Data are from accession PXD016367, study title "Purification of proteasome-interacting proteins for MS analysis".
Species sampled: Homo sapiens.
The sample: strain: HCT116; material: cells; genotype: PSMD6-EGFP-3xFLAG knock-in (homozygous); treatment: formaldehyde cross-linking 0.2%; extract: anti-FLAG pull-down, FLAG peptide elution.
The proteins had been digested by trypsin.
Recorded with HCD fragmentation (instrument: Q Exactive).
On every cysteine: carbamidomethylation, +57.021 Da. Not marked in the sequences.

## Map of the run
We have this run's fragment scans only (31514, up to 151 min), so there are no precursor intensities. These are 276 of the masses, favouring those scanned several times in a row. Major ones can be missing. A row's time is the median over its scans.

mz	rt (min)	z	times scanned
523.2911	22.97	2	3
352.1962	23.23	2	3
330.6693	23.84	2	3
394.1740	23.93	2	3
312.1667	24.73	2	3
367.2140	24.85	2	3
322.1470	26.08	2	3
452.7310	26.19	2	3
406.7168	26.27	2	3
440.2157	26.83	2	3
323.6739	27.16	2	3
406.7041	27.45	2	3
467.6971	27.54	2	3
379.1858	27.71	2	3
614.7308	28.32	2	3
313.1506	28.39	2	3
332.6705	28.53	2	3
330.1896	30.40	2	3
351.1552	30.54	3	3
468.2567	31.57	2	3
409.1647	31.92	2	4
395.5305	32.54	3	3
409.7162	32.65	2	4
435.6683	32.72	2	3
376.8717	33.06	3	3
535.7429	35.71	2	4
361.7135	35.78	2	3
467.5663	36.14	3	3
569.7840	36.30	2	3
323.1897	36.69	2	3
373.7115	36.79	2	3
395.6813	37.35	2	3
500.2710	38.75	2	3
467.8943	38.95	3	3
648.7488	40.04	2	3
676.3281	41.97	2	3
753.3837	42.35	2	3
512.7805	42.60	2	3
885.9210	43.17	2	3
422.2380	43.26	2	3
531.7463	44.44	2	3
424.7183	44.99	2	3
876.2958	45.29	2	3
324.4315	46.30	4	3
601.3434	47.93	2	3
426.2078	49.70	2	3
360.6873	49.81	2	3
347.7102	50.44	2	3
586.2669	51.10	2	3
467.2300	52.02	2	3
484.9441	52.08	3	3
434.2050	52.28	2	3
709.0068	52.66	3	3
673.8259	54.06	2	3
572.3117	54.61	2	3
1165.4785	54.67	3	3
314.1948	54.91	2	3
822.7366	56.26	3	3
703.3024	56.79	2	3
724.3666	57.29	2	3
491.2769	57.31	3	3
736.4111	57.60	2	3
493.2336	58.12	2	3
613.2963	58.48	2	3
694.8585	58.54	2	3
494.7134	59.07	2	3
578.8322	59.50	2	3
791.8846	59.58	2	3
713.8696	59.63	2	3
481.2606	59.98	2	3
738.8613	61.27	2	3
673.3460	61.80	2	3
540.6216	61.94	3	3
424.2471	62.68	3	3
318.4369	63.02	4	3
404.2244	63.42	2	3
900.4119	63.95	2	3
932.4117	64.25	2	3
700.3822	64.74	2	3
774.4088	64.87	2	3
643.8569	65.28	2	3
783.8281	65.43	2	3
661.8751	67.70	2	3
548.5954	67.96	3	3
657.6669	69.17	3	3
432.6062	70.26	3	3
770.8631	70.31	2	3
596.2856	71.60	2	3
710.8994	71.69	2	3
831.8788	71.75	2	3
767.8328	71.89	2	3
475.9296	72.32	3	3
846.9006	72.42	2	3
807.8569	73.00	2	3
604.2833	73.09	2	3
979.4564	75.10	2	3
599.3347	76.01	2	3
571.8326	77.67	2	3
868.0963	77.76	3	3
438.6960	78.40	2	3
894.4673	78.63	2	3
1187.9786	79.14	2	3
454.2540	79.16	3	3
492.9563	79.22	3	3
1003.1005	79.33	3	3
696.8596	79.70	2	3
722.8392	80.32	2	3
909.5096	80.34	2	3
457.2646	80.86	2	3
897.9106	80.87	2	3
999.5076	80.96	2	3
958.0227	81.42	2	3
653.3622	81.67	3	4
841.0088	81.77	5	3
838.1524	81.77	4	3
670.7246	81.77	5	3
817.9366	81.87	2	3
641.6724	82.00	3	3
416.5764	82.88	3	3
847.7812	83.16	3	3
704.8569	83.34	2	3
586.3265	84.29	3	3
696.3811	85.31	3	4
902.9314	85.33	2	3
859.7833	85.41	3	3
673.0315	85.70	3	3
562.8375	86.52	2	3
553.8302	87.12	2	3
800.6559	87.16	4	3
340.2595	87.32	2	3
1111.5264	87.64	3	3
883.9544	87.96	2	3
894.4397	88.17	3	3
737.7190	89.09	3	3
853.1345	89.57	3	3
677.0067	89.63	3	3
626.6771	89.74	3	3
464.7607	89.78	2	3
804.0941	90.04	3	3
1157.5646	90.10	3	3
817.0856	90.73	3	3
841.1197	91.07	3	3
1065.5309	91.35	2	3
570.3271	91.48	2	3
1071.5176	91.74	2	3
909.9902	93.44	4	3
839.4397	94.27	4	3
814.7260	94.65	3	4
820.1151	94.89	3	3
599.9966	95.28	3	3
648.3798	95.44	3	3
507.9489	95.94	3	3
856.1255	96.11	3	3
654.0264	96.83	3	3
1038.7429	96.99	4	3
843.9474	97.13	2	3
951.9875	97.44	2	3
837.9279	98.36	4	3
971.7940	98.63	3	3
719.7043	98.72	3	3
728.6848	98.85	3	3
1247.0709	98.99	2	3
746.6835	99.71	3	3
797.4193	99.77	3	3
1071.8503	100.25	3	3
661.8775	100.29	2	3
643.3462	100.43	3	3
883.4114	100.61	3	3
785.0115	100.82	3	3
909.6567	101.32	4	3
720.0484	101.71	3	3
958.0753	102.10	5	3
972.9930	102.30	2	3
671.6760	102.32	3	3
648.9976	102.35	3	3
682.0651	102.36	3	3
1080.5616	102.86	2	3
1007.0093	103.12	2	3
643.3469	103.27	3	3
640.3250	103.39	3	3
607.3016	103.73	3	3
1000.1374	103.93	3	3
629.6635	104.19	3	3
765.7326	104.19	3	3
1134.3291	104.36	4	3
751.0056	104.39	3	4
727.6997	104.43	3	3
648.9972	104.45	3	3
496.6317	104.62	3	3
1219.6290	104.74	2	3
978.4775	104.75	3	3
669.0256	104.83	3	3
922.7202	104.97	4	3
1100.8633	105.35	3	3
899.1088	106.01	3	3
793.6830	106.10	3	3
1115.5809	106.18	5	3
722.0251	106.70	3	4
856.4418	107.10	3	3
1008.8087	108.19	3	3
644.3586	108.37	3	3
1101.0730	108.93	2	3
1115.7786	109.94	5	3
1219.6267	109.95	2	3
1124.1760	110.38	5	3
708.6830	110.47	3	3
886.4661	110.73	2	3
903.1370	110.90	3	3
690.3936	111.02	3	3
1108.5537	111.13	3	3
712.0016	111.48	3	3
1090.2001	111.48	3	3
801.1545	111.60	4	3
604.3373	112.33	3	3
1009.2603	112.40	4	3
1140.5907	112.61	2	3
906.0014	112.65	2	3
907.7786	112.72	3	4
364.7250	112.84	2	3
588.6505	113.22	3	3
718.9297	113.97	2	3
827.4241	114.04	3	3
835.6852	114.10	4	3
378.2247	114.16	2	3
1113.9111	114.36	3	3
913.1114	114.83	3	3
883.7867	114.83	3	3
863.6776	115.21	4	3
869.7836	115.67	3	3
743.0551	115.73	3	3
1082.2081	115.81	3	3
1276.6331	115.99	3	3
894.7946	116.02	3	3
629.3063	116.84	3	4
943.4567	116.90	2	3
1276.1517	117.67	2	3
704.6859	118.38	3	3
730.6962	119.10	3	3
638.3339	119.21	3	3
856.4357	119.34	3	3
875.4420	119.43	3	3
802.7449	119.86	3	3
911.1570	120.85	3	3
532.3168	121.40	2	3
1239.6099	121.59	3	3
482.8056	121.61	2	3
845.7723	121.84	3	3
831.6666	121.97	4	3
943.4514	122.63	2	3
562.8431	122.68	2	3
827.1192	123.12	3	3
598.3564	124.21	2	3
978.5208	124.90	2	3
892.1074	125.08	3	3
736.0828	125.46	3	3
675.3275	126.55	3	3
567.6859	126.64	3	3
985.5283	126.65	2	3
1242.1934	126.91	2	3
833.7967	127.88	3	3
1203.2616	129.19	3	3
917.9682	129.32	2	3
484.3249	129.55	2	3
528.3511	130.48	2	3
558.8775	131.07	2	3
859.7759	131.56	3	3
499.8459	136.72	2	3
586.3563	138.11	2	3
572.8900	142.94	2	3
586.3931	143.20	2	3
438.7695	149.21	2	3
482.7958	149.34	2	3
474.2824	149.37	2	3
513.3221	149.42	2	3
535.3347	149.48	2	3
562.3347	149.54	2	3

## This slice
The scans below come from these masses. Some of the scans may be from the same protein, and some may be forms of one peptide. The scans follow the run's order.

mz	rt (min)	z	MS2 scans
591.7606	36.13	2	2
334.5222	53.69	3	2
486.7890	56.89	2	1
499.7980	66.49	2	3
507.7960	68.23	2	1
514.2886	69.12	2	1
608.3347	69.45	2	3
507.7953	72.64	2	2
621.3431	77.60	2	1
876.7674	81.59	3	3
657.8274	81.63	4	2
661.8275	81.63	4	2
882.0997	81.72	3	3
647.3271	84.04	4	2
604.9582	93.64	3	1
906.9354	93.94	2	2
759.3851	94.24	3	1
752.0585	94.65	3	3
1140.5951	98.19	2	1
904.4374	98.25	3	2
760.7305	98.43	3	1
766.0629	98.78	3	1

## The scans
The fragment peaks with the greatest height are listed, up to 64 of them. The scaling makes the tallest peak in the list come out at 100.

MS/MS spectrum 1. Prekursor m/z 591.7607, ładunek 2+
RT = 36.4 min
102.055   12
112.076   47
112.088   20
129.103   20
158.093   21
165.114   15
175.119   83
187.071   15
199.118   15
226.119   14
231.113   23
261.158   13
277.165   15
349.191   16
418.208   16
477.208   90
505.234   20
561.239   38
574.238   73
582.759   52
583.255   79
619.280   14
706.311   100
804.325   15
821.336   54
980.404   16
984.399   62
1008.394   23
Peak identities:
ion	m/z
y1	175.119
y4	418.208
y5	505.234
y6	619.280
y7	706.311
y8	821.336
y9	984.399
b1	199.118
b3	477.208
b9	1008.394
y1-17	158.093
b7-18	804.325
a9	980.404
precursor-18^2+	582.759
precursor-17^2+	583.255
GE internal	187.071
imm E	102.055
imm R-17	112.088
Interpretation: (+42.01)-RYDSNSGGER
Probability: 90%
From: 26S proteasome regulatory subunit 4 (PSMC1, P62191)

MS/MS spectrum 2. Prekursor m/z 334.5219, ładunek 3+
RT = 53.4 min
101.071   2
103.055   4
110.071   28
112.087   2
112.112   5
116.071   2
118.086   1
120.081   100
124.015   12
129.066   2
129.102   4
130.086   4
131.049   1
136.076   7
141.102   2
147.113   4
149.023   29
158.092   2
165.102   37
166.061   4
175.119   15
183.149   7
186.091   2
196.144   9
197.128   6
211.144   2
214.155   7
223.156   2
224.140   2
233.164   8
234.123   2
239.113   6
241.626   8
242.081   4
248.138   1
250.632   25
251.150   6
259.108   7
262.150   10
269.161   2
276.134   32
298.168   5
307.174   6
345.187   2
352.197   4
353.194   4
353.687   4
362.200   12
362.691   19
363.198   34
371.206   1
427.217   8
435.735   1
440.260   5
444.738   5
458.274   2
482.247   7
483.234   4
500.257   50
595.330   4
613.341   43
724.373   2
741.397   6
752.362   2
Peak identities:
ion	m/z
y1	175.119
y2	262.150
y3	363.198
y4	500.257
y4^2+	250.632
y5	613.341
y5^2+	307.174
y6	741.397
y6^2+	371.206
y7^2+	444.738
y1-17	158.092
y3-18	345.187
y4-18	482.247
y4-17	483.234
y4-18^2+	241.626
y5-18	595.330
y5-18^2+	298.168
y6-17	724.373
y6-17^2+	362.691
y7-18^2+	435.735
a2	233.164
IH-28 internal	223.156
HT internal	239.113
FQ-28 internal	248.138
IH internal	251.150
FQ internal	276.134
IHT internal	352.197
imm Q	101.071
imm H	110.071
imm R-17	112.087
imm F	120.081
Interpretation: IFQIHTSR
Probability: 99%
From: 26S proteasome regulatory subunit 4 (PSMC1, P62191)

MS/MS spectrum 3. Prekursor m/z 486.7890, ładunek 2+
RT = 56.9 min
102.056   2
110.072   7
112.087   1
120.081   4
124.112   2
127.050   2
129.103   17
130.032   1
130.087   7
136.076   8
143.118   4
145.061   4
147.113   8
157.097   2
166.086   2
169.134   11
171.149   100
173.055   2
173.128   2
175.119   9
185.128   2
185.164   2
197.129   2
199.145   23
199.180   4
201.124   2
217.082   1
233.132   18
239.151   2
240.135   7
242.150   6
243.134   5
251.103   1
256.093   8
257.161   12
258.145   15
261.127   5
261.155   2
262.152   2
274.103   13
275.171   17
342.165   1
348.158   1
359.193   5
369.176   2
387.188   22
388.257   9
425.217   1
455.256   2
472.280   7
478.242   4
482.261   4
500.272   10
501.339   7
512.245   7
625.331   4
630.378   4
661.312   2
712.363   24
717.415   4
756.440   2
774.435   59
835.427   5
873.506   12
Peak identities:
ion	m/z
y1	147.113
y2	275.171
y3	388.257
y4	501.339
y5	630.378
y6	717.415
y7	774.435
y8	873.506
b2	199.145
y1-18	129.103
y1-17	130.087
y2-18	257.161
y2-17	258.145
a2	171.149
GS-18 internal	127.050
GS internal	145.061
VG internal	157.097
SE internal	217.082
IQ internal	242.150
EL internal	243.134
GSE-18 internal	256.093
GSE internal	274.103
GSEL internal	387.188
imm E	102.056
Interpretation: VVGSELIQK
Probability: 99%
From: 26S proteasome regulatory subunit 4 (PSMC1, P62191)

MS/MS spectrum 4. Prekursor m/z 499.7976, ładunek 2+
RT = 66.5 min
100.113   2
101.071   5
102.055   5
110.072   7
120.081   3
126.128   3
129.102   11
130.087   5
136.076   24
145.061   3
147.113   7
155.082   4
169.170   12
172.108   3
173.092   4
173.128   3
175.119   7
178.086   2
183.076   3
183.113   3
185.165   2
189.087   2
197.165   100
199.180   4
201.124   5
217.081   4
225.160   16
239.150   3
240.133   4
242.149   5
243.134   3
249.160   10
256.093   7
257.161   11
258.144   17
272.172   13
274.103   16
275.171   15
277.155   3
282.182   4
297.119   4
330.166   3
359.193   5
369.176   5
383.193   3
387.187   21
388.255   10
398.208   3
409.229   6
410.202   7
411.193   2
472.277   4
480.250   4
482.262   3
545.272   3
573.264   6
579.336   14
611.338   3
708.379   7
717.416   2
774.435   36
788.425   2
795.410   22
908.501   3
Compared with scan 3, this peptide measures about 26.02 Da heavier. Shared peaks include that scan's y1, y2, y3, y6 and y7. Moved by the same mass: scan 3's b2 to 225.160.
Peak identities:
ion	m/z
y1	147.113
y2	275.171
y3	388.255
y6	717.416
y7	774.435
b2	225.160
b3	282.182
b6	611.338
y1-18	129.102
y1-17	130.087
y2-18	257.161
y2-17	258.144
b5-18	480.250
a2	197.165
GS internal	145.061
SE-28 internal	189.087
SE internal	217.081
IQ internal	242.149
EL internal	243.134
GSE-18 internal	256.093
GSE internal	274.103
SEL internal	330.166
GSEL internal	387.187
imm Q	101.071
imm E	102.055
Interpretation: (+26.02)-VVGSELIQK
Probability: 85%
Alternatives: another sequence or form [15%]
From: 26S proteasome regulatory subunit 4 (PSMC1, P62191)

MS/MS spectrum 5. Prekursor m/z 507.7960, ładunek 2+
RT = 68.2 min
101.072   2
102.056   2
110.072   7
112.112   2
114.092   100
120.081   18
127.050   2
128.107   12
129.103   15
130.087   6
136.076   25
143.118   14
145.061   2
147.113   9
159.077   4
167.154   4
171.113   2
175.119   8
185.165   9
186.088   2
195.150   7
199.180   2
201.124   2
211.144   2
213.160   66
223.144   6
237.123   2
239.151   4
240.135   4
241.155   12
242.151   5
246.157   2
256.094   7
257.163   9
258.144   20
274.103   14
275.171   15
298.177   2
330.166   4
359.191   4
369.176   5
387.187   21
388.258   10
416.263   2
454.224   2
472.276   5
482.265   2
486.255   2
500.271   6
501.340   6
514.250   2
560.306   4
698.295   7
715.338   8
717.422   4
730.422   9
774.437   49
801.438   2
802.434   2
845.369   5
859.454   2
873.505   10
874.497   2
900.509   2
Compared with scan 3, the neutral mass is about 42.01 Da heavier. Recurring here: that scan's y1, y2, y3, y4, y6, y7 and y8. Shifted by that mass: that scan's b2 to 241.155.
Peak identities:
ion	m/z
y1	147.113
y2	275.171
y3	388.258
y4	501.340
y6	717.422
y7	774.437
y8	873.505
b2	241.155
b3	298.177
b5	514.250
y1-18	129.103
y1-17	130.087
y2-18	257.163
y2-17	258.144
b2-18	223.144
a1	114.092
a2	213.160
a5	486.255
GS-18 internal	127.050
GS internal	145.061
IQ internal	242.151
GSE-18 internal	256.094
GSE internal	274.103
SEL internal	330.166
GSEL internal	387.187
imm Q	101.072
imm E	102.056
Interpretation: (+42.01)-VVGSELIQK
Probability: 85%
Alternatives: another sequence or form [15%]
From: 26S proteasome regulatory subunit 4 (PSMC1, P62191)

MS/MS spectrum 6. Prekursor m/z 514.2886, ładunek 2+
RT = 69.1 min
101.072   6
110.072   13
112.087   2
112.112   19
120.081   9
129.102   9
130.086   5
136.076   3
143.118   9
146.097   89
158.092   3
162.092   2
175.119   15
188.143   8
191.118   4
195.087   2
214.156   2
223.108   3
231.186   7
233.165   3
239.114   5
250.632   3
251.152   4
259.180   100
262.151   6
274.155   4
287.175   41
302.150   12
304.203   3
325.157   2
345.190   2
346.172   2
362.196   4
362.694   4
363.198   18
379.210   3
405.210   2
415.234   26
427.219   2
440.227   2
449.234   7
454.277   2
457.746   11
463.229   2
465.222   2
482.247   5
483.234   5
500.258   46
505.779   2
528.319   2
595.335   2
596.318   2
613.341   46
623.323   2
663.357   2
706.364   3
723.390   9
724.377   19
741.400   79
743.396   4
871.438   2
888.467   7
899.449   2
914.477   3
Relative to scan 2, the neutral mass is about 26.02 Da heavier. Recurring here: that scan's y1, y2, y3, y4, y4^2+, y5 and y6.
Peak identities:
ion	m/z
y1	175.119
y2	262.151
y3	363.198
y4	500.258
y4^2+	250.632
y5	613.341
y6	741.400
y7	888.467
b2	287.175
b3	415.234
b4	528.319
y1-17	158.092
y3-18	345.190
y3-17	346.172
y4-18	482.247
y4-17	483.234
y5-18	595.335
y5-17	596.318
y6-18	723.390
y6-17	724.377
y6-18^2+	362.196
y6-17^2+	362.694
y7-17	871.438
a1	112.112
a2	259.180
precursor-17^2+	505.779
HT internal	239.114
IH internal	251.152
QIH internal	379.210
imm Q	101.072
imm H	110.072
imm R-17	112.087
imm F	120.081
Interpretation: (+26.02)-IFQIHTSR
Probability: 85%
Alternatives: another sequence or form [15%]
From: 26S proteasome regulatory subunit 4 (PSMC1, P62191)

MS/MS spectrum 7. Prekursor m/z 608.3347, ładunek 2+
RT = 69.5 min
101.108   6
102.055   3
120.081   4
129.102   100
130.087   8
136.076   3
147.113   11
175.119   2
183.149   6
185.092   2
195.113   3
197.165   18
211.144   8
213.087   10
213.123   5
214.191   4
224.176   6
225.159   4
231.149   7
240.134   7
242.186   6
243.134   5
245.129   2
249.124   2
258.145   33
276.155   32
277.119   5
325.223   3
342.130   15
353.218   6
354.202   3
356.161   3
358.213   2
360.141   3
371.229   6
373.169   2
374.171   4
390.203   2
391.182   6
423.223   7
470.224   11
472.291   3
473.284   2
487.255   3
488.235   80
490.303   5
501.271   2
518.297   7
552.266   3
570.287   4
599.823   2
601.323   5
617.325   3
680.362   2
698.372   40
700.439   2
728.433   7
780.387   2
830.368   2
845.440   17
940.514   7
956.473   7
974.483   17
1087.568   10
Peak identities:
ion	m/z
y1	147.113
y2	276.155
y3	391.182
y4	488.235
y5	601.323
y6	698.372
y7	845.440
y7^2+	423.223
y8	974.483
y9	1087.568
b2	242.186
b3	371.229
b4	518.297
b6	728.433
b8	940.514
y1-18	129.102
y1-17	130.087
y2-18	258.145
y3-18	373.169
y4-18	470.224
y6-18	680.362
y8-18	956.473
b2-18	224.176
b2-17	225.159
b3-18	353.218
b3-17	354.202
b4-17	501.271
a1	101.108
a2	214.191
a4	490.303
a6	700.439
precursor-17^2+	599.823
PL-28 internal	183.149
PD-28 internal	185.092
PL internal	211.144
PD internal	213.087
IE internal	243.134
FP internal	245.129
EF-28 internal	249.124
EF internal	277.119
PDE internal	342.130
EFP-18 internal	356.161
FPL internal	358.213
EFP internal	374.171
IEF internal	390.203
IEFP internal	487.255
PLPDE internal	552.266
imm E	102.055
imm F	120.081
Interpretation: KIEFPLPDEK
Probability: 99%
From: 26S proteasome regulatory subunit 4 (PSMC1, P62191)

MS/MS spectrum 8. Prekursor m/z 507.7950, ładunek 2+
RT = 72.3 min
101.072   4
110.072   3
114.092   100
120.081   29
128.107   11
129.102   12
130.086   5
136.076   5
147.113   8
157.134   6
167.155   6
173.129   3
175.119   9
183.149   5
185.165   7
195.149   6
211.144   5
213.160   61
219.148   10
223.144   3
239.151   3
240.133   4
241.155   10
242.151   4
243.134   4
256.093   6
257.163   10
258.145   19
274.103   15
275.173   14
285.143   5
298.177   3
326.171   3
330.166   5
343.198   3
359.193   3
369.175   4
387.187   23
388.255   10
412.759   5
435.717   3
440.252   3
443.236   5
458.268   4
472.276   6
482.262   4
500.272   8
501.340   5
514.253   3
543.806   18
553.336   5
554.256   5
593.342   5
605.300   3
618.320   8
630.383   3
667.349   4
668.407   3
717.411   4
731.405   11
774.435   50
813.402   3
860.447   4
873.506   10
Same precursor as scan 5, but 4 min later. The peaks in common include that scan's b5, y1, y2, y3, y4, y6, y7 and y8.
Peak identities:
ion	m/z
y1	147.113
y2	275.173
y3	388.255
y4	501.340
y5	630.383
y6	717.411
y7	774.435
y8	873.506
b2	241.155
b3	298.177
b5	514.253
y1-18	129.102
y1-17	130.086
y2-18	257.163
y2-17	258.145
b2-18	223.144
a1	114.092
a2	213.160
IQ internal	242.151
EL internal	243.134
GSE-18 internal	256.093
GSE internal	274.103
SEL internal	330.166
GSEL internal	387.187
imm Q	101.072
Interpretation: (+42.01)-VVGSELIQK
Probability: 85%
Alternatives: another sequence or form [15%]
From: 26S proteasome regulatory subunit 4 (PSMC1, P62191)

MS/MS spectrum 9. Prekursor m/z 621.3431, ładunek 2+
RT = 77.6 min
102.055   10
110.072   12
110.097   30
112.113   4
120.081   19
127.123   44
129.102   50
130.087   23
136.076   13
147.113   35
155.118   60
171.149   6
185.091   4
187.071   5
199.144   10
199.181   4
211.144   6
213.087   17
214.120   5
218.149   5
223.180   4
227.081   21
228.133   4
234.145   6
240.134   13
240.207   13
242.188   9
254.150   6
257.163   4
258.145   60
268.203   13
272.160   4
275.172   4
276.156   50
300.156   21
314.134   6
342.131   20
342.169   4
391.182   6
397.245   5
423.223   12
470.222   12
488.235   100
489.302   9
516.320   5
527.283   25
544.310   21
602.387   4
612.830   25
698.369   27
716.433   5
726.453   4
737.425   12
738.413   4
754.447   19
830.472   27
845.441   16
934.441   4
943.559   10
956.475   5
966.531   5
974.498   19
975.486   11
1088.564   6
Compared with scan 7, this peptide measures about 26.02 Da heavier. Shared peaks include scan 7's y1, y2, y3, y4, y6, y7 and y7^2+. Shifted by that mass: scan 7's b2 to 268.203, b3 to 397.245, b4 to 544.310, b6 to 754.447, b8 to 966.531.
Peak identities:
ion	m/z
y1	147.113
y2	276.156
y3	391.182
y4	488.235
y6	698.369
y7	845.441
y7^2+	423.223
b1	155.118
b2	268.203
b3	397.245
b4	544.310
b6	754.447
b8	966.531
y1-18	129.102
y1-17	130.087
y2-18	258.145
y4-18	470.222
y8-18	956.475
b4-17	527.283
b6-17	737.425
a1	127.123
a2	240.207
a4	516.320
a6	726.453
precursor-17^2+	612.830
PD-28 internal	185.091
PL internal	211.144
PD internal	213.087
PDE internal	342.131
imm E	102.055
imm F	120.081
Interpretation: (+26.02)-KIEFPLPDEK
Probability: 85%
Alternatives: another sequence or form [15%]
From: 26S proteasome regulatory subunit 4 (PSMC1, P62191)

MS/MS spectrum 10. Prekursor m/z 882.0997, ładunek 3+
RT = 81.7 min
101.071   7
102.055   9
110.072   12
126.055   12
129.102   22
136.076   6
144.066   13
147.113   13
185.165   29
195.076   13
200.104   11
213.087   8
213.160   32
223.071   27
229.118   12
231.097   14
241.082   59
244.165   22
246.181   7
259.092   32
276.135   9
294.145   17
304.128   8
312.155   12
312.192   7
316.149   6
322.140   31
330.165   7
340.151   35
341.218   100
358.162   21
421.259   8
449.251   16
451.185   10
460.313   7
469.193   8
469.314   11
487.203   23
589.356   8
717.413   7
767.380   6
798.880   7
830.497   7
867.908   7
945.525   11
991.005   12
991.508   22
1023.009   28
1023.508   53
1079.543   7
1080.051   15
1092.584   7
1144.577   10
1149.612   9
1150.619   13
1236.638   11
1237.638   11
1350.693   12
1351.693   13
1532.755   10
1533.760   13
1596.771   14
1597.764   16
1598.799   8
Peak identities:
ion	m/z
y1	147.113
y2	244.165
y3	341.218
y4	469.314
y13	1596.771
y13^2+	798.880
y17^2+	1023.009
y18^2+	1079.543
b2	259.092
b3	358.162
b4	487.203
y1-18	129.102
y8-18^2+	449.251
y13-64	1532.755
y17-64^2+	991.005
b2-18	241.082
b3-18	340.151
b4-18	469.193
a1	144.066
a2	231.097
a3	330.165
VE internal	229.118
PLT internal	312.192
SVE internal	316.149
imm E	102.055
imm H	110.072
imm Y	136.076
y17-64^2+ iso1	991.508
y17^2+ iso1	1023.508
y18^2+ iso1	1080.051
y13-64 iso1	1533.760
y13 iso1	1597.764
Interpretation: (+42.01)-ESVELPLTHPEYYEEM(+15.99)GIKPPK
Probability: 40%
Alternatives: another sequence or form [60%]
From: 26S proteasome regulatory subunit 4 (PSMC1, P62191), if the peptide is right

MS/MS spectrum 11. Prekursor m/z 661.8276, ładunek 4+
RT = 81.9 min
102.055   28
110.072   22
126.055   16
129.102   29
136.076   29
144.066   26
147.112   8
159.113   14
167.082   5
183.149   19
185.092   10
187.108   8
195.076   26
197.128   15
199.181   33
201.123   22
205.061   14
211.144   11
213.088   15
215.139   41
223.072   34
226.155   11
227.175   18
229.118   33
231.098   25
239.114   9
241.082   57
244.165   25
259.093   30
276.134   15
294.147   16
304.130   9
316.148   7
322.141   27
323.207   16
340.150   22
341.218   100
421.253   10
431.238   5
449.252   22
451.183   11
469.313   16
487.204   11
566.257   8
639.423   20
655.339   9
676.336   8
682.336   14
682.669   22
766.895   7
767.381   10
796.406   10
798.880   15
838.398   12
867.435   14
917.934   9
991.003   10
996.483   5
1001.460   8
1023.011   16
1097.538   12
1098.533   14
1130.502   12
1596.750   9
Peak identities:
ion	m/z
y1	147.112
y2	244.165
y3	341.218
y4	469.313
y6	639.423
y13	1596.750
y13^2+	798.880
y15^2+	917.934
y17^2+	1023.011
y17^3+	682.336
b2	259.093
b4	487.204
y1-18	129.102
y2-18	226.155
y3-18	323.207
y8-18^2+	449.252
y17-64^2+	991.003
b2-18	241.082
b3-18	340.150
a1	144.066
a2	231.098
SV-28 internal	159.113
LP-28 internal	183.149
SV internal	187.108
LT-18 internal	197.128
VE-28 internal	201.123
LP internal	211.144
LT internal	215.139
VE internal	229.118
TH internal	239.114
SVE internal	316.148
imm E	102.055
imm H	110.072
imm Y	136.076
y17^3+ iso1	682.669
Interpretation: (+42.01)-ESVELPLTHPEYYEEM(+15.99)GIKPPK
Probability: 40%
Alternatives: another sequence or form [60%]
From: 26S proteasome regulatory subunit 4 (PSMC1, P62191), if the peptide is right

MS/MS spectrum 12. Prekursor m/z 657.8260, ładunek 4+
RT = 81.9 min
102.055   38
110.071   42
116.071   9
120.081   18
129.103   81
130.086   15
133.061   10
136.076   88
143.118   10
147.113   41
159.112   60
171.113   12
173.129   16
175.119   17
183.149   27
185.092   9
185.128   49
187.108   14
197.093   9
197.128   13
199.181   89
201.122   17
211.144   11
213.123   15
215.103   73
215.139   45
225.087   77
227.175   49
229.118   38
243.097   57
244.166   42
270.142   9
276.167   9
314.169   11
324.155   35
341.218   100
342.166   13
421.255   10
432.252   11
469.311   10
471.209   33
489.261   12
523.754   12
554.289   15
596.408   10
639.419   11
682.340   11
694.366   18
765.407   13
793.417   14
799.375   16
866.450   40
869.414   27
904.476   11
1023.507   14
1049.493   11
Peak identities:
ion	m/z
y1	147.113
y2	244.166
y3	341.218
y3^2+	171.113
y4	469.311
y6	639.419
y17^3+	682.340
b2	243.097
b3	342.166
b4	471.209
y1-18	129.103
y1-17	130.086
b2-18	225.087
b3-18	324.155
a2	215.103
a3	314.169
SV-28 internal	159.112
LP-28 internal	183.149
SV internal	187.108
LT-18 internal	197.128
VE-28 internal	201.122
LP internal	211.144
LT internal	215.139
VE internal	229.118
imm E	102.055
imm H	110.071
imm Y	136.076
Interpretation: (+26.02)-ESVELPLTHPEYYEEM(+15.99)GIKPPK
Probability: 35%
Alternatives: another sequence or form [65%]
From: 26S proteasome regulatory subunit 4 (PSMC1, P62191), if the peptide is right

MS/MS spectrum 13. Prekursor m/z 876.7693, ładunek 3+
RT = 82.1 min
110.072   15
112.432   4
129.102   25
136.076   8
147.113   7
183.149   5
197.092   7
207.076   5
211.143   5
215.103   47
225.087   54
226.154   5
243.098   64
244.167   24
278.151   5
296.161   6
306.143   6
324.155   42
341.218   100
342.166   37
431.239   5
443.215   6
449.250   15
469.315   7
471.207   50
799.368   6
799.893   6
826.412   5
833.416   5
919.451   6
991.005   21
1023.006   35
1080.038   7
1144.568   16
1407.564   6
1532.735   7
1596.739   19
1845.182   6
Peak identities:
ion	m/z
y1	147.113
y2	244.167
y3	341.218
y4	469.315
y17^2+	1023.006
b2	243.098
b3	342.166
b4	471.207
y1-18	129.102
y2-18	226.154
y8-18^2+	449.250
y17-64^2+	991.005
b2-18	225.087
b3-18	324.155
a2	215.103
a4	443.215
LP-28 internal	183.149
LP internal	211.143
imm H	110.072
imm Y	136.076
Interpretation: (+26.02)-ESVELPLTHPEYYEEM(+15.99)GIKPPK
Probability: 40%
Alternatives: another sequence or form [60%]
From: 26S proteasome regulatory subunit 4 (PSMC1, P62191), if the peptide is right

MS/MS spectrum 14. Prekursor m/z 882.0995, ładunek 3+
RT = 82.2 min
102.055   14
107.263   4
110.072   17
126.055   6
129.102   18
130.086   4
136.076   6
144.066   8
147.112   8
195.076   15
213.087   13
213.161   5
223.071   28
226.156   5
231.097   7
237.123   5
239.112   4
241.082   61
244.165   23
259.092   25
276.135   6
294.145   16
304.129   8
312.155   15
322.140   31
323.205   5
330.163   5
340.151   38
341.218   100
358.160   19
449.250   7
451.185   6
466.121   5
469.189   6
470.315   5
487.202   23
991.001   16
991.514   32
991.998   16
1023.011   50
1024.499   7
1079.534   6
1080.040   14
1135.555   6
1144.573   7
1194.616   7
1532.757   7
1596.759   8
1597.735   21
Peak identities:
ion	m/z
y1	147.112
y2	244.165
y3	341.218
y13	1596.759
y17^2+	1023.011
b2	259.092
b3	358.160
b4	487.202
y1-18	129.102
y1-17	130.086
y2-18	226.156
y3-18	323.205
y8-18^2+	449.250
y13-64	1532.757
y17-64^2+	991.001
y19-17^2+	1135.555
b2-18	241.082
b3-18	340.151
b4-18	469.189
a1	144.066
a2	231.097
a3	330.163
TH internal	239.112
imm E	102.055
imm H	110.072
imm Y	136.076
Interpretation: (+42.01)-ESVELPLTHPEYYEEM(+15.99)GIKPPK
Probability: 40%
Alternatives: another sequence or form [60%]
From: 26S proteasome regulatory subunit 4 (PSMC1, P62191), if the peptide is right

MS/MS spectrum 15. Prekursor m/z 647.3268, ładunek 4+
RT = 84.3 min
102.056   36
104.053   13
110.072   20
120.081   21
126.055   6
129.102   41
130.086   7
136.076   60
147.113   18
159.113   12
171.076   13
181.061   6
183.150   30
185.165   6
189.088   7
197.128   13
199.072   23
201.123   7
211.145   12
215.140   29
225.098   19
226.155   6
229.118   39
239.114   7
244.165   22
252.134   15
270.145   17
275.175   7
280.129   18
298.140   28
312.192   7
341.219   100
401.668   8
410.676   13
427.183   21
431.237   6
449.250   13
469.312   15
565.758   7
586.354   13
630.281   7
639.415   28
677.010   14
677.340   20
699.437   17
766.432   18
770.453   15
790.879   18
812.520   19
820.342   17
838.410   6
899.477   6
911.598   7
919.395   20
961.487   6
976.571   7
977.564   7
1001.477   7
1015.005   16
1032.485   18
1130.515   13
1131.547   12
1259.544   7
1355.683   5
Peak identities:
ion	m/z
y1	147.113
y2	244.165
y3	341.219
y4	469.312
y6	639.415
y7	770.453
y13^2+	790.879
y17^2+	1015.005
y17^3+	677.010
y1-18	129.102
y1-17	130.086
y2-18	226.155
b2-18	199.072
b3-18	298.140
b4-18	427.183
a1	102.056
a2	189.088
LP-28 internal	183.150
LT-18 internal	197.128
VE-28 internal	201.123
LP internal	211.145
LT internal	215.140
VE internal	229.118
TH internal	239.114
PLT internal	312.192
PLTH internal	449.250
imm M	104.053
imm H	110.072
imm Y	136.076
y17^3+ iso1	677.340
Interpretation: ESVELPLTHPEYYEEMGIKPPK
Probability: 90%
From: 26S proteasome regulatory subunit 4 (PSMC1, P62191)

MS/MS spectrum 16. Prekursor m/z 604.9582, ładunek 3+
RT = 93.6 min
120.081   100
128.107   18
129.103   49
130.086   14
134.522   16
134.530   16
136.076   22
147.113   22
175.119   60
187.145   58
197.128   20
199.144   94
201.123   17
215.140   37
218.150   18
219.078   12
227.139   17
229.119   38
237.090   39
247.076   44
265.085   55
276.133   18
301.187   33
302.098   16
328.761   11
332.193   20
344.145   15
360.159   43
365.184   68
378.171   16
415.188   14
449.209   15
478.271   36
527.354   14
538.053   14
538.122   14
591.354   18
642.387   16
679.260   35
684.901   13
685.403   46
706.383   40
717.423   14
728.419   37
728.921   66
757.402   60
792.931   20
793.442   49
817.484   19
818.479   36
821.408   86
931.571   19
Peak identities:
ion	m/z
y1	147.113
y2	218.150
y3	365.184
y4	478.271
y5	591.354
y6	706.383
y7	821.408
b2	265.085
b3	378.171
b4	449.209
b6	679.260
y1-18	129.103
y1-17	130.086
y2-17	201.123
y3-64	301.187
y5-64	527.354
y6-64	642.387
b2-18	247.076
b3-18	360.159
a2	237.090
ADD internal	302.098
LDD internal	344.145
Interpretation: M(+31.99)TLADDVTLDDLIM(+15.99)AK
Probability: 90%
From: 26S proteasome regulatory subunit 4 (PSMC1, P62191)

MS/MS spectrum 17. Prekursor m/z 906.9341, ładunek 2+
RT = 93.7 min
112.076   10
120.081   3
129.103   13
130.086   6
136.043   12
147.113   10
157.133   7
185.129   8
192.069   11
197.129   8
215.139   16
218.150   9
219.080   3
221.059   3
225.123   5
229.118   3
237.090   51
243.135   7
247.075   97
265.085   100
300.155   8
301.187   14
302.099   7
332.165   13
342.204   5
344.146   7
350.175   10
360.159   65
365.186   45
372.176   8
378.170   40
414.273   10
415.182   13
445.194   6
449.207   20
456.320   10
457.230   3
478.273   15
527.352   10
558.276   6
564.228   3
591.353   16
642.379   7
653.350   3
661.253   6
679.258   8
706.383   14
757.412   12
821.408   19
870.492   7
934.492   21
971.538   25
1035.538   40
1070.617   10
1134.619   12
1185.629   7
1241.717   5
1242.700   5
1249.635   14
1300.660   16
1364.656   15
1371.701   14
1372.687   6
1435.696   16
Same neutral mass as scan 16, at another charge and at about the same time. The peaks in common include that scan's b6, y1, y2, y3, y4, y5, y6 and y7.
Peak identities:
ion	m/z
y1	147.113
y2	218.150
y3	365.186
y4	478.273
y5	591.353
y6	706.383
y7	821.408
y8	934.492
y9	1035.538
y11	1249.635
y12	1364.656
y13	1435.696
b2	265.085
b3	378.170
b4	449.207
b5	564.228
b6	679.258
y1-18	129.103
y1-17	130.086
y3-64	301.187
y4-64	414.273
y5-64	527.352
y6-64	642.379
y7-64	757.412
y8-64	870.492
y9-64	971.538
y11-64	1185.629
y12-64	1300.660
y13-64	1371.701
b2-18	247.075
b3-18	360.159
b6-18	661.253
a1	136.043
a2	237.090
a3	350.175
LA-28 internal	157.133
LA internal	185.129
TL-18 internal	197.129
TL internal	215.139
M(+15.99)A internal	219.080
LD internal	229.118
LAD internal	300.155
ADD internal	302.099
IM(+15.99)A internal	332.165
DLI internal	342.204
LDD internal	344.146
LADD internal	415.182
TLDD internal	445.194
LDDL internal	457.230
Interpretation: M(+31.99)TLADDVTLDDLIM(+15.99)AK
Probability: 90%
From: 26S proteasome regulatory subunit 4 (PSMC1, P62191)

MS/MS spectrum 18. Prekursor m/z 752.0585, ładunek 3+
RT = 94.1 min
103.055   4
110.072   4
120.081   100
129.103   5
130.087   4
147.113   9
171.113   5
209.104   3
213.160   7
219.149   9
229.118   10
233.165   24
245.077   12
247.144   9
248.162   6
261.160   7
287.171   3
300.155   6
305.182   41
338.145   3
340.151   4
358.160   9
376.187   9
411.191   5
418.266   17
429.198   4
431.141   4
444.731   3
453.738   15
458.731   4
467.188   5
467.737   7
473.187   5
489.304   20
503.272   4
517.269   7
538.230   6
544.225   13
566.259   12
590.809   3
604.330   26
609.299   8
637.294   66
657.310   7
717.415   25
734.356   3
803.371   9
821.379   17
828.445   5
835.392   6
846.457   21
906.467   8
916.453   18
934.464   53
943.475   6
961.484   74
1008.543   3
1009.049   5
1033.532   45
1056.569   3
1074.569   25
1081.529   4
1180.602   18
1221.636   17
Peak identities:
ion	m/z
y1	147.113
y2	248.162
y3	305.182
y4	418.266
y5	489.304
y6	604.330
y7	717.415
y8	846.457
y9	961.484
y10	1074.569
y11	1221.636
b2	171.113
b3	300.155
b4	429.198
b5	566.259
b6	637.294
b8	821.379
b8^2+	411.191
b9	934.464
b9^2+	467.737
b10	1033.532
b10^2+	517.269
b11	1180.602
b11^2+	590.809
y1-18	129.103
y1-17	130.087
y3-18	287.171
y8-18	828.445
y9-18	943.475
b8-18	803.371
b9-18	916.453
b9-18^2+	458.731
a6	609.299
a9	906.467
HA internal	209.104
IV internal	213.160
VF-28 internal	219.149
ID internal	229.118
FI-28 internal	233.165
DE internal	245.077
VF internal	247.144
FI internal	261.160
EHA internal	338.145
IDE-18 internal	340.151
IDE internal	358.160
FID internal	376.187
AEEH internal	467.188
DEID internal	473.187
imm H	110.072
imm F	120.081
Interpretation: VAEEHAPSIVFIDEIDAIGTK
Probability: 99%
From: 26S proteasome regulatory subunit 4 (PSMC1, P62191)

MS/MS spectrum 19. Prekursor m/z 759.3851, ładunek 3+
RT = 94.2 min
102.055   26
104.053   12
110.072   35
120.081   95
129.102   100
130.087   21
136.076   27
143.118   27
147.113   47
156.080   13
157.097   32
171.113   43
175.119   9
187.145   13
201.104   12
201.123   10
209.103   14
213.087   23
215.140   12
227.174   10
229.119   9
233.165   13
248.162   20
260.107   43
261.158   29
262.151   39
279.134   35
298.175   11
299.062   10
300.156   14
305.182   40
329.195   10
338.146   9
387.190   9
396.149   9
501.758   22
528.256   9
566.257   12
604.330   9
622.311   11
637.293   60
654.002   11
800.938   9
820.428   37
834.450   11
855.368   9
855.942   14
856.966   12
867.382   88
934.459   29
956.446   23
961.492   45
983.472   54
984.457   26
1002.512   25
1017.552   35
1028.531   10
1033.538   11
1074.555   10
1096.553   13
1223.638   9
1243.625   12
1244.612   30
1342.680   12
Against scan 18, this peptide measures about 21.98 Da heavier. The peaks in common include scan 18's b5, b6, b9, b10, y1, y2, y3 and y6. Moved by the same mass: scan 18's y9 to 983.472, y10 to 1096.553, y11 to 1243.625.
Peak identities:
ion	m/z
y1	147.113
y2	248.162
y3	305.182
y6	604.330
y9	983.472
y10	1096.553
y11	1243.625
y11^2+	622.311
y12	1342.680
y15^2+	820.428
y16^2+	855.942
b2	171.113
b3	300.156
b5	566.257
b6	637.293
b9	934.459
b10	1033.538
y1-18	129.102
y1-17	130.087
y4-17^2+	201.123
a2	143.118
HA internal	209.103
ID internal	229.119
FI-28 internal	233.165
FI internal	261.158
PSI internal	298.175
EHA internal	338.146
EEH internal	396.149
imm E	102.055
imm H	110.072
imm F	120.081
Interpretation: VAEEHAPSIVFIDEIDAIGTK and a sodium ion in place of a proton (+21.982 Da), position not fixed by the fragments
Probability: 90%
From: 26S proteasome regulatory subunit 4 (PSMC1, P62191)

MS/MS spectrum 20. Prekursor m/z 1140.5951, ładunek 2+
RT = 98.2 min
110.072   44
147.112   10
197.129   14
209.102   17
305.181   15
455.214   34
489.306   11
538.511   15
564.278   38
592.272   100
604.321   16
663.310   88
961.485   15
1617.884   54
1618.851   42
Peak identities:
ion	m/z
y1	147.112
y3	305.181
y5	489.306
y6	604.321
y9	961.485
y15	1617.884
b2	197.129
b4	455.214
b5	592.272
b6	663.310
a5	564.278
HA internal	209.102
imm H	110.072
Interpretation: (+26.02)-VAEEHAPSIVFIDEIDAIGTK
Probability: 40%
Alternatives: another sequence or form [60%]
From: 26S proteasome regulatory subunit 4 (PSMC1, P62191), if the peptide is right

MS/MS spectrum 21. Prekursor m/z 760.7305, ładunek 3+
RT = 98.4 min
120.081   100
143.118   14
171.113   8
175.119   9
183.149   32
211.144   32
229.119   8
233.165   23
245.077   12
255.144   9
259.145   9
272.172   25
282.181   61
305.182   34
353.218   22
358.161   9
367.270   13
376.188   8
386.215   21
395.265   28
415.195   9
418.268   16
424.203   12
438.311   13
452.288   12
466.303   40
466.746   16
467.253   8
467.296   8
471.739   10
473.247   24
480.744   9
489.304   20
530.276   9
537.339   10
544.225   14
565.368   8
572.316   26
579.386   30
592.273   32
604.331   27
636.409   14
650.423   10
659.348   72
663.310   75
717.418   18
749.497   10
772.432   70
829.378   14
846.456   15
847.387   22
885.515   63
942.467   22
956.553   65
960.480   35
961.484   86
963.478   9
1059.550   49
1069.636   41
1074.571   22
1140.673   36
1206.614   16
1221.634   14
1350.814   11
Peak identities:
ion	m/z
y3	305.182
y4	418.268
y5	489.304
y6	604.331
y7	717.418
y8	846.456
y9	961.484
y10	1074.571
y11	1221.634
b5	592.273
b6	663.310
b8	847.387
b8^2+	424.203
b9	960.480
b9^2+	480.744
b10	1059.550
b10^2+	530.276
b11	1206.614
b8-18	829.378
b8-18^2+	415.195
b9-18	942.467
b9-18^2+	471.739
IG-28 internal	143.118
IG internal	171.113
ID internal	229.119
DE internal	245.077
IDE internal	358.161
FID internal	376.188
imm F	120.081
Interpretation: (+26.02)-VAEEHAPSIVFIDEIDAIGTK
Probability: 30%
Alternatives: another sequence or form [70%]
From: 26S proteasome regulatory subunit 4 (PSMC1, P62191), if the peptide is right

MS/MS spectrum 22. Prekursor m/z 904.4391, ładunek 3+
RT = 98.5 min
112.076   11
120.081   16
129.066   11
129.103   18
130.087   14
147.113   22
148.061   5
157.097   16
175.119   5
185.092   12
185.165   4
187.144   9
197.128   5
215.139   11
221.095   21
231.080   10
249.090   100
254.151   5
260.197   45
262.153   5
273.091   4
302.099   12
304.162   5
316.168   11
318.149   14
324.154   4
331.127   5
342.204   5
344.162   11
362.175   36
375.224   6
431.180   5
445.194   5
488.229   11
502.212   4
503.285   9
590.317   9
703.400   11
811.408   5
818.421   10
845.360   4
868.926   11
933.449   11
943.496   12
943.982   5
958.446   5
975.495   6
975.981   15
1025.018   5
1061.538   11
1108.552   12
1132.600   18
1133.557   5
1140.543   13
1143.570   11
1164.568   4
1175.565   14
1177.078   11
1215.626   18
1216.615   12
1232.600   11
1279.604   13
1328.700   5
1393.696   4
Peak identities:
ion	m/z
y1	147.113
y2	260.197
y3	375.224
y5	503.285
y6	590.317
y7	703.400
y8	818.421
y9	933.449
y10	1061.538
y11	1132.600
y12	1279.604
y18^2+	975.495
y19^2+	1025.018
y22^2+	1175.565
b2	249.090
b3	362.175
y1-18	129.103
y1-17	130.087
y12-64	1215.626
y13-64	1328.700
y18-64^2+	943.496
y22-64^2+	1143.570
b2-64	185.092
b2-18	231.080
b3-18	344.162
b8-18	845.360
b9-18	958.446
a2	221.095
GA internal	129.066
TL-28 internal	187.144
TL-18 internal	197.128
TL internal	215.139
ADD internal	302.099
SGAD internal	331.127
DLI internal	342.204
DDVT internal	431.180
TLDD internal	445.194
Interpretation: M(+15.99)TLADDVTLDDLIM(+15.99)AKDDLSGADIK
Probability: 99%
From: 26S proteasome regulatory subunit 4 (PSMC1, P62191)

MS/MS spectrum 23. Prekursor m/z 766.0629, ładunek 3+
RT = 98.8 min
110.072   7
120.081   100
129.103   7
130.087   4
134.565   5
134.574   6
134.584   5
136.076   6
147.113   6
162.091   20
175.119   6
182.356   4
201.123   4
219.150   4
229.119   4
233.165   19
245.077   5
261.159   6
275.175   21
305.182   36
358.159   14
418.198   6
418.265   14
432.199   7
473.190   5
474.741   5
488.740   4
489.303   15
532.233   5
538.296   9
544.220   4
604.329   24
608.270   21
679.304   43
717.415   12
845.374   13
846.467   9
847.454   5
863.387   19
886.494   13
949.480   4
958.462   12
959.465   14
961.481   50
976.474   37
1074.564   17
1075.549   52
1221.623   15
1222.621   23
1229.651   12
Compared with scan 18, the neutral mass is about 42.01 Da heavier. The peaks in common include that scan's y4, y5, y6, y7, y8, y9, y10 and y11. Shifted by that mass, divided by the ion's charge: scan 18's b5 to 608.270, b6 to 679.304, b8 to 863.387, b8^2+ to 432.199, b9 to 976.474.
Peak identities:
ion	m/z
y1	147.113
y3	305.182
y4	418.265
y5	489.303
y6	604.329
y7	717.415
y8	846.467
y9	961.481
y10	1074.564
y11	1221.623
b5	608.270
b6	679.304
b8	863.387
b8^2+	432.199
b9	976.474
b9^2+	488.740
b10	1075.549
b11	1222.621
y1-18	129.103
y1-17	130.087
y4-17^2+	201.123
b8-18	845.374
b9-18	958.462
ID internal	229.119
FI-28 internal	233.165
DE internal	245.077
FI internal	261.159
IDE internal	358.159
DEID internal	473.190
imm H	110.072
imm F	120.081
b9-18 iso1	959.465
Interpretation: (+42.01)-VAEEHAPSIVFIDEIDAIGTK
Probability: 80%
Alternatives: another sequence or form [20%]
From: 26S proteasome regulatory subunit 4 (PSMC1, P62191), if the peptide is right

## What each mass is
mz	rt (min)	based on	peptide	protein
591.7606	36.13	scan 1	(+42.01)-RYDSNSGGER	PSMC1
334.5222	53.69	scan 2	IFQIHTSR	PSMC1
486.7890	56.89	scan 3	VVGSELIQK	PSMC1
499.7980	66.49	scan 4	(+26.02)-VVGSELIQK	PSMC1
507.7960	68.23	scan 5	(+42.01)-VVGSELIQK	PSMC1
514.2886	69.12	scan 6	(+26.02)-IFQIHTSR	PSMC1
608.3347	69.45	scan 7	KIEFPLPDEK	PSMC1
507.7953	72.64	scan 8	(+42.01)-VVGSELIQK	PSMC1
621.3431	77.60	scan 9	(+26.02)-KIEFPLPDEK	PSMC1
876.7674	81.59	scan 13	(+26.02)-ESVELPLTHPEYYEEM(+15.99)GIKPPK (only a guess)	PSMC1, if the peptide is right
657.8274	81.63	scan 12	(+26.02)-ESVELPLTHPEYYEEM(+15.99)GIKPPK (only a guess)	PSMC1, if the peptide is right
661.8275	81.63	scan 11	(+42.01)-ESVELPLTHPEYYEEM(+15.99)GIKPPK (only a guess)	PSMC1, if the peptide is right
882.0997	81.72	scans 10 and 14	(+42.01)-ESVELPLTHPEYYEEM(+15.99)GIKPPK (only a guess)	PSMC1, if the peptide is right
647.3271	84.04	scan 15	ESVELPLTHPEYYEEMGIKPPK	PSMC1
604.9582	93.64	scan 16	M(+31.99)TLADDVTLDDLIM(+15.99)AK	PSMC1
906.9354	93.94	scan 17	M(+31.99)TLADDVTLDDLIM(+15.99)AK	PSMC1
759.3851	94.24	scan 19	VAEEHAPSIVFIDEIDAIGTK with a sodium ion in place of a proton (+21.982 Da); the site is not settled	PSMC1
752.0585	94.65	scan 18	VAEEHAPSIVFIDEIDAIGTK	PSMC1
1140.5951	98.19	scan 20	(+26.02)-VAEEHAPSIVFIDEIDAIGTK (only a guess)	PSMC1, if the peptide is right
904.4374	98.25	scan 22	M(+15.99)TLADDVTLDDLIM(+15.99)AKDDLSGADIK	PSMC1
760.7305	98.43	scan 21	(+26.02)-VAEEHAPSIVFIDEIDAIGTK (only a guess)	PSMC1, if the peptide is right
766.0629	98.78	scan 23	(+42.01)-VAEEHAPSIVFIDEIDAIGTK (uncertain)	PSMC1, if the peptide is right

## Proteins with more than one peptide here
- Scans 1, 2, 3, 4, 5, 6, 7, 8, 9, 15, 16, 17, 18, 19 and 22: 8 peptides of 26S proteasome regulatory subunit 4 (PSMC1, P62191). These scans cover residues 199-220, 250-258, 273-303, 350-359 and 364-396 of its 440 residues. Scans 10, 11, 12, 13, 14, 20, 21 and 23 may belong here too.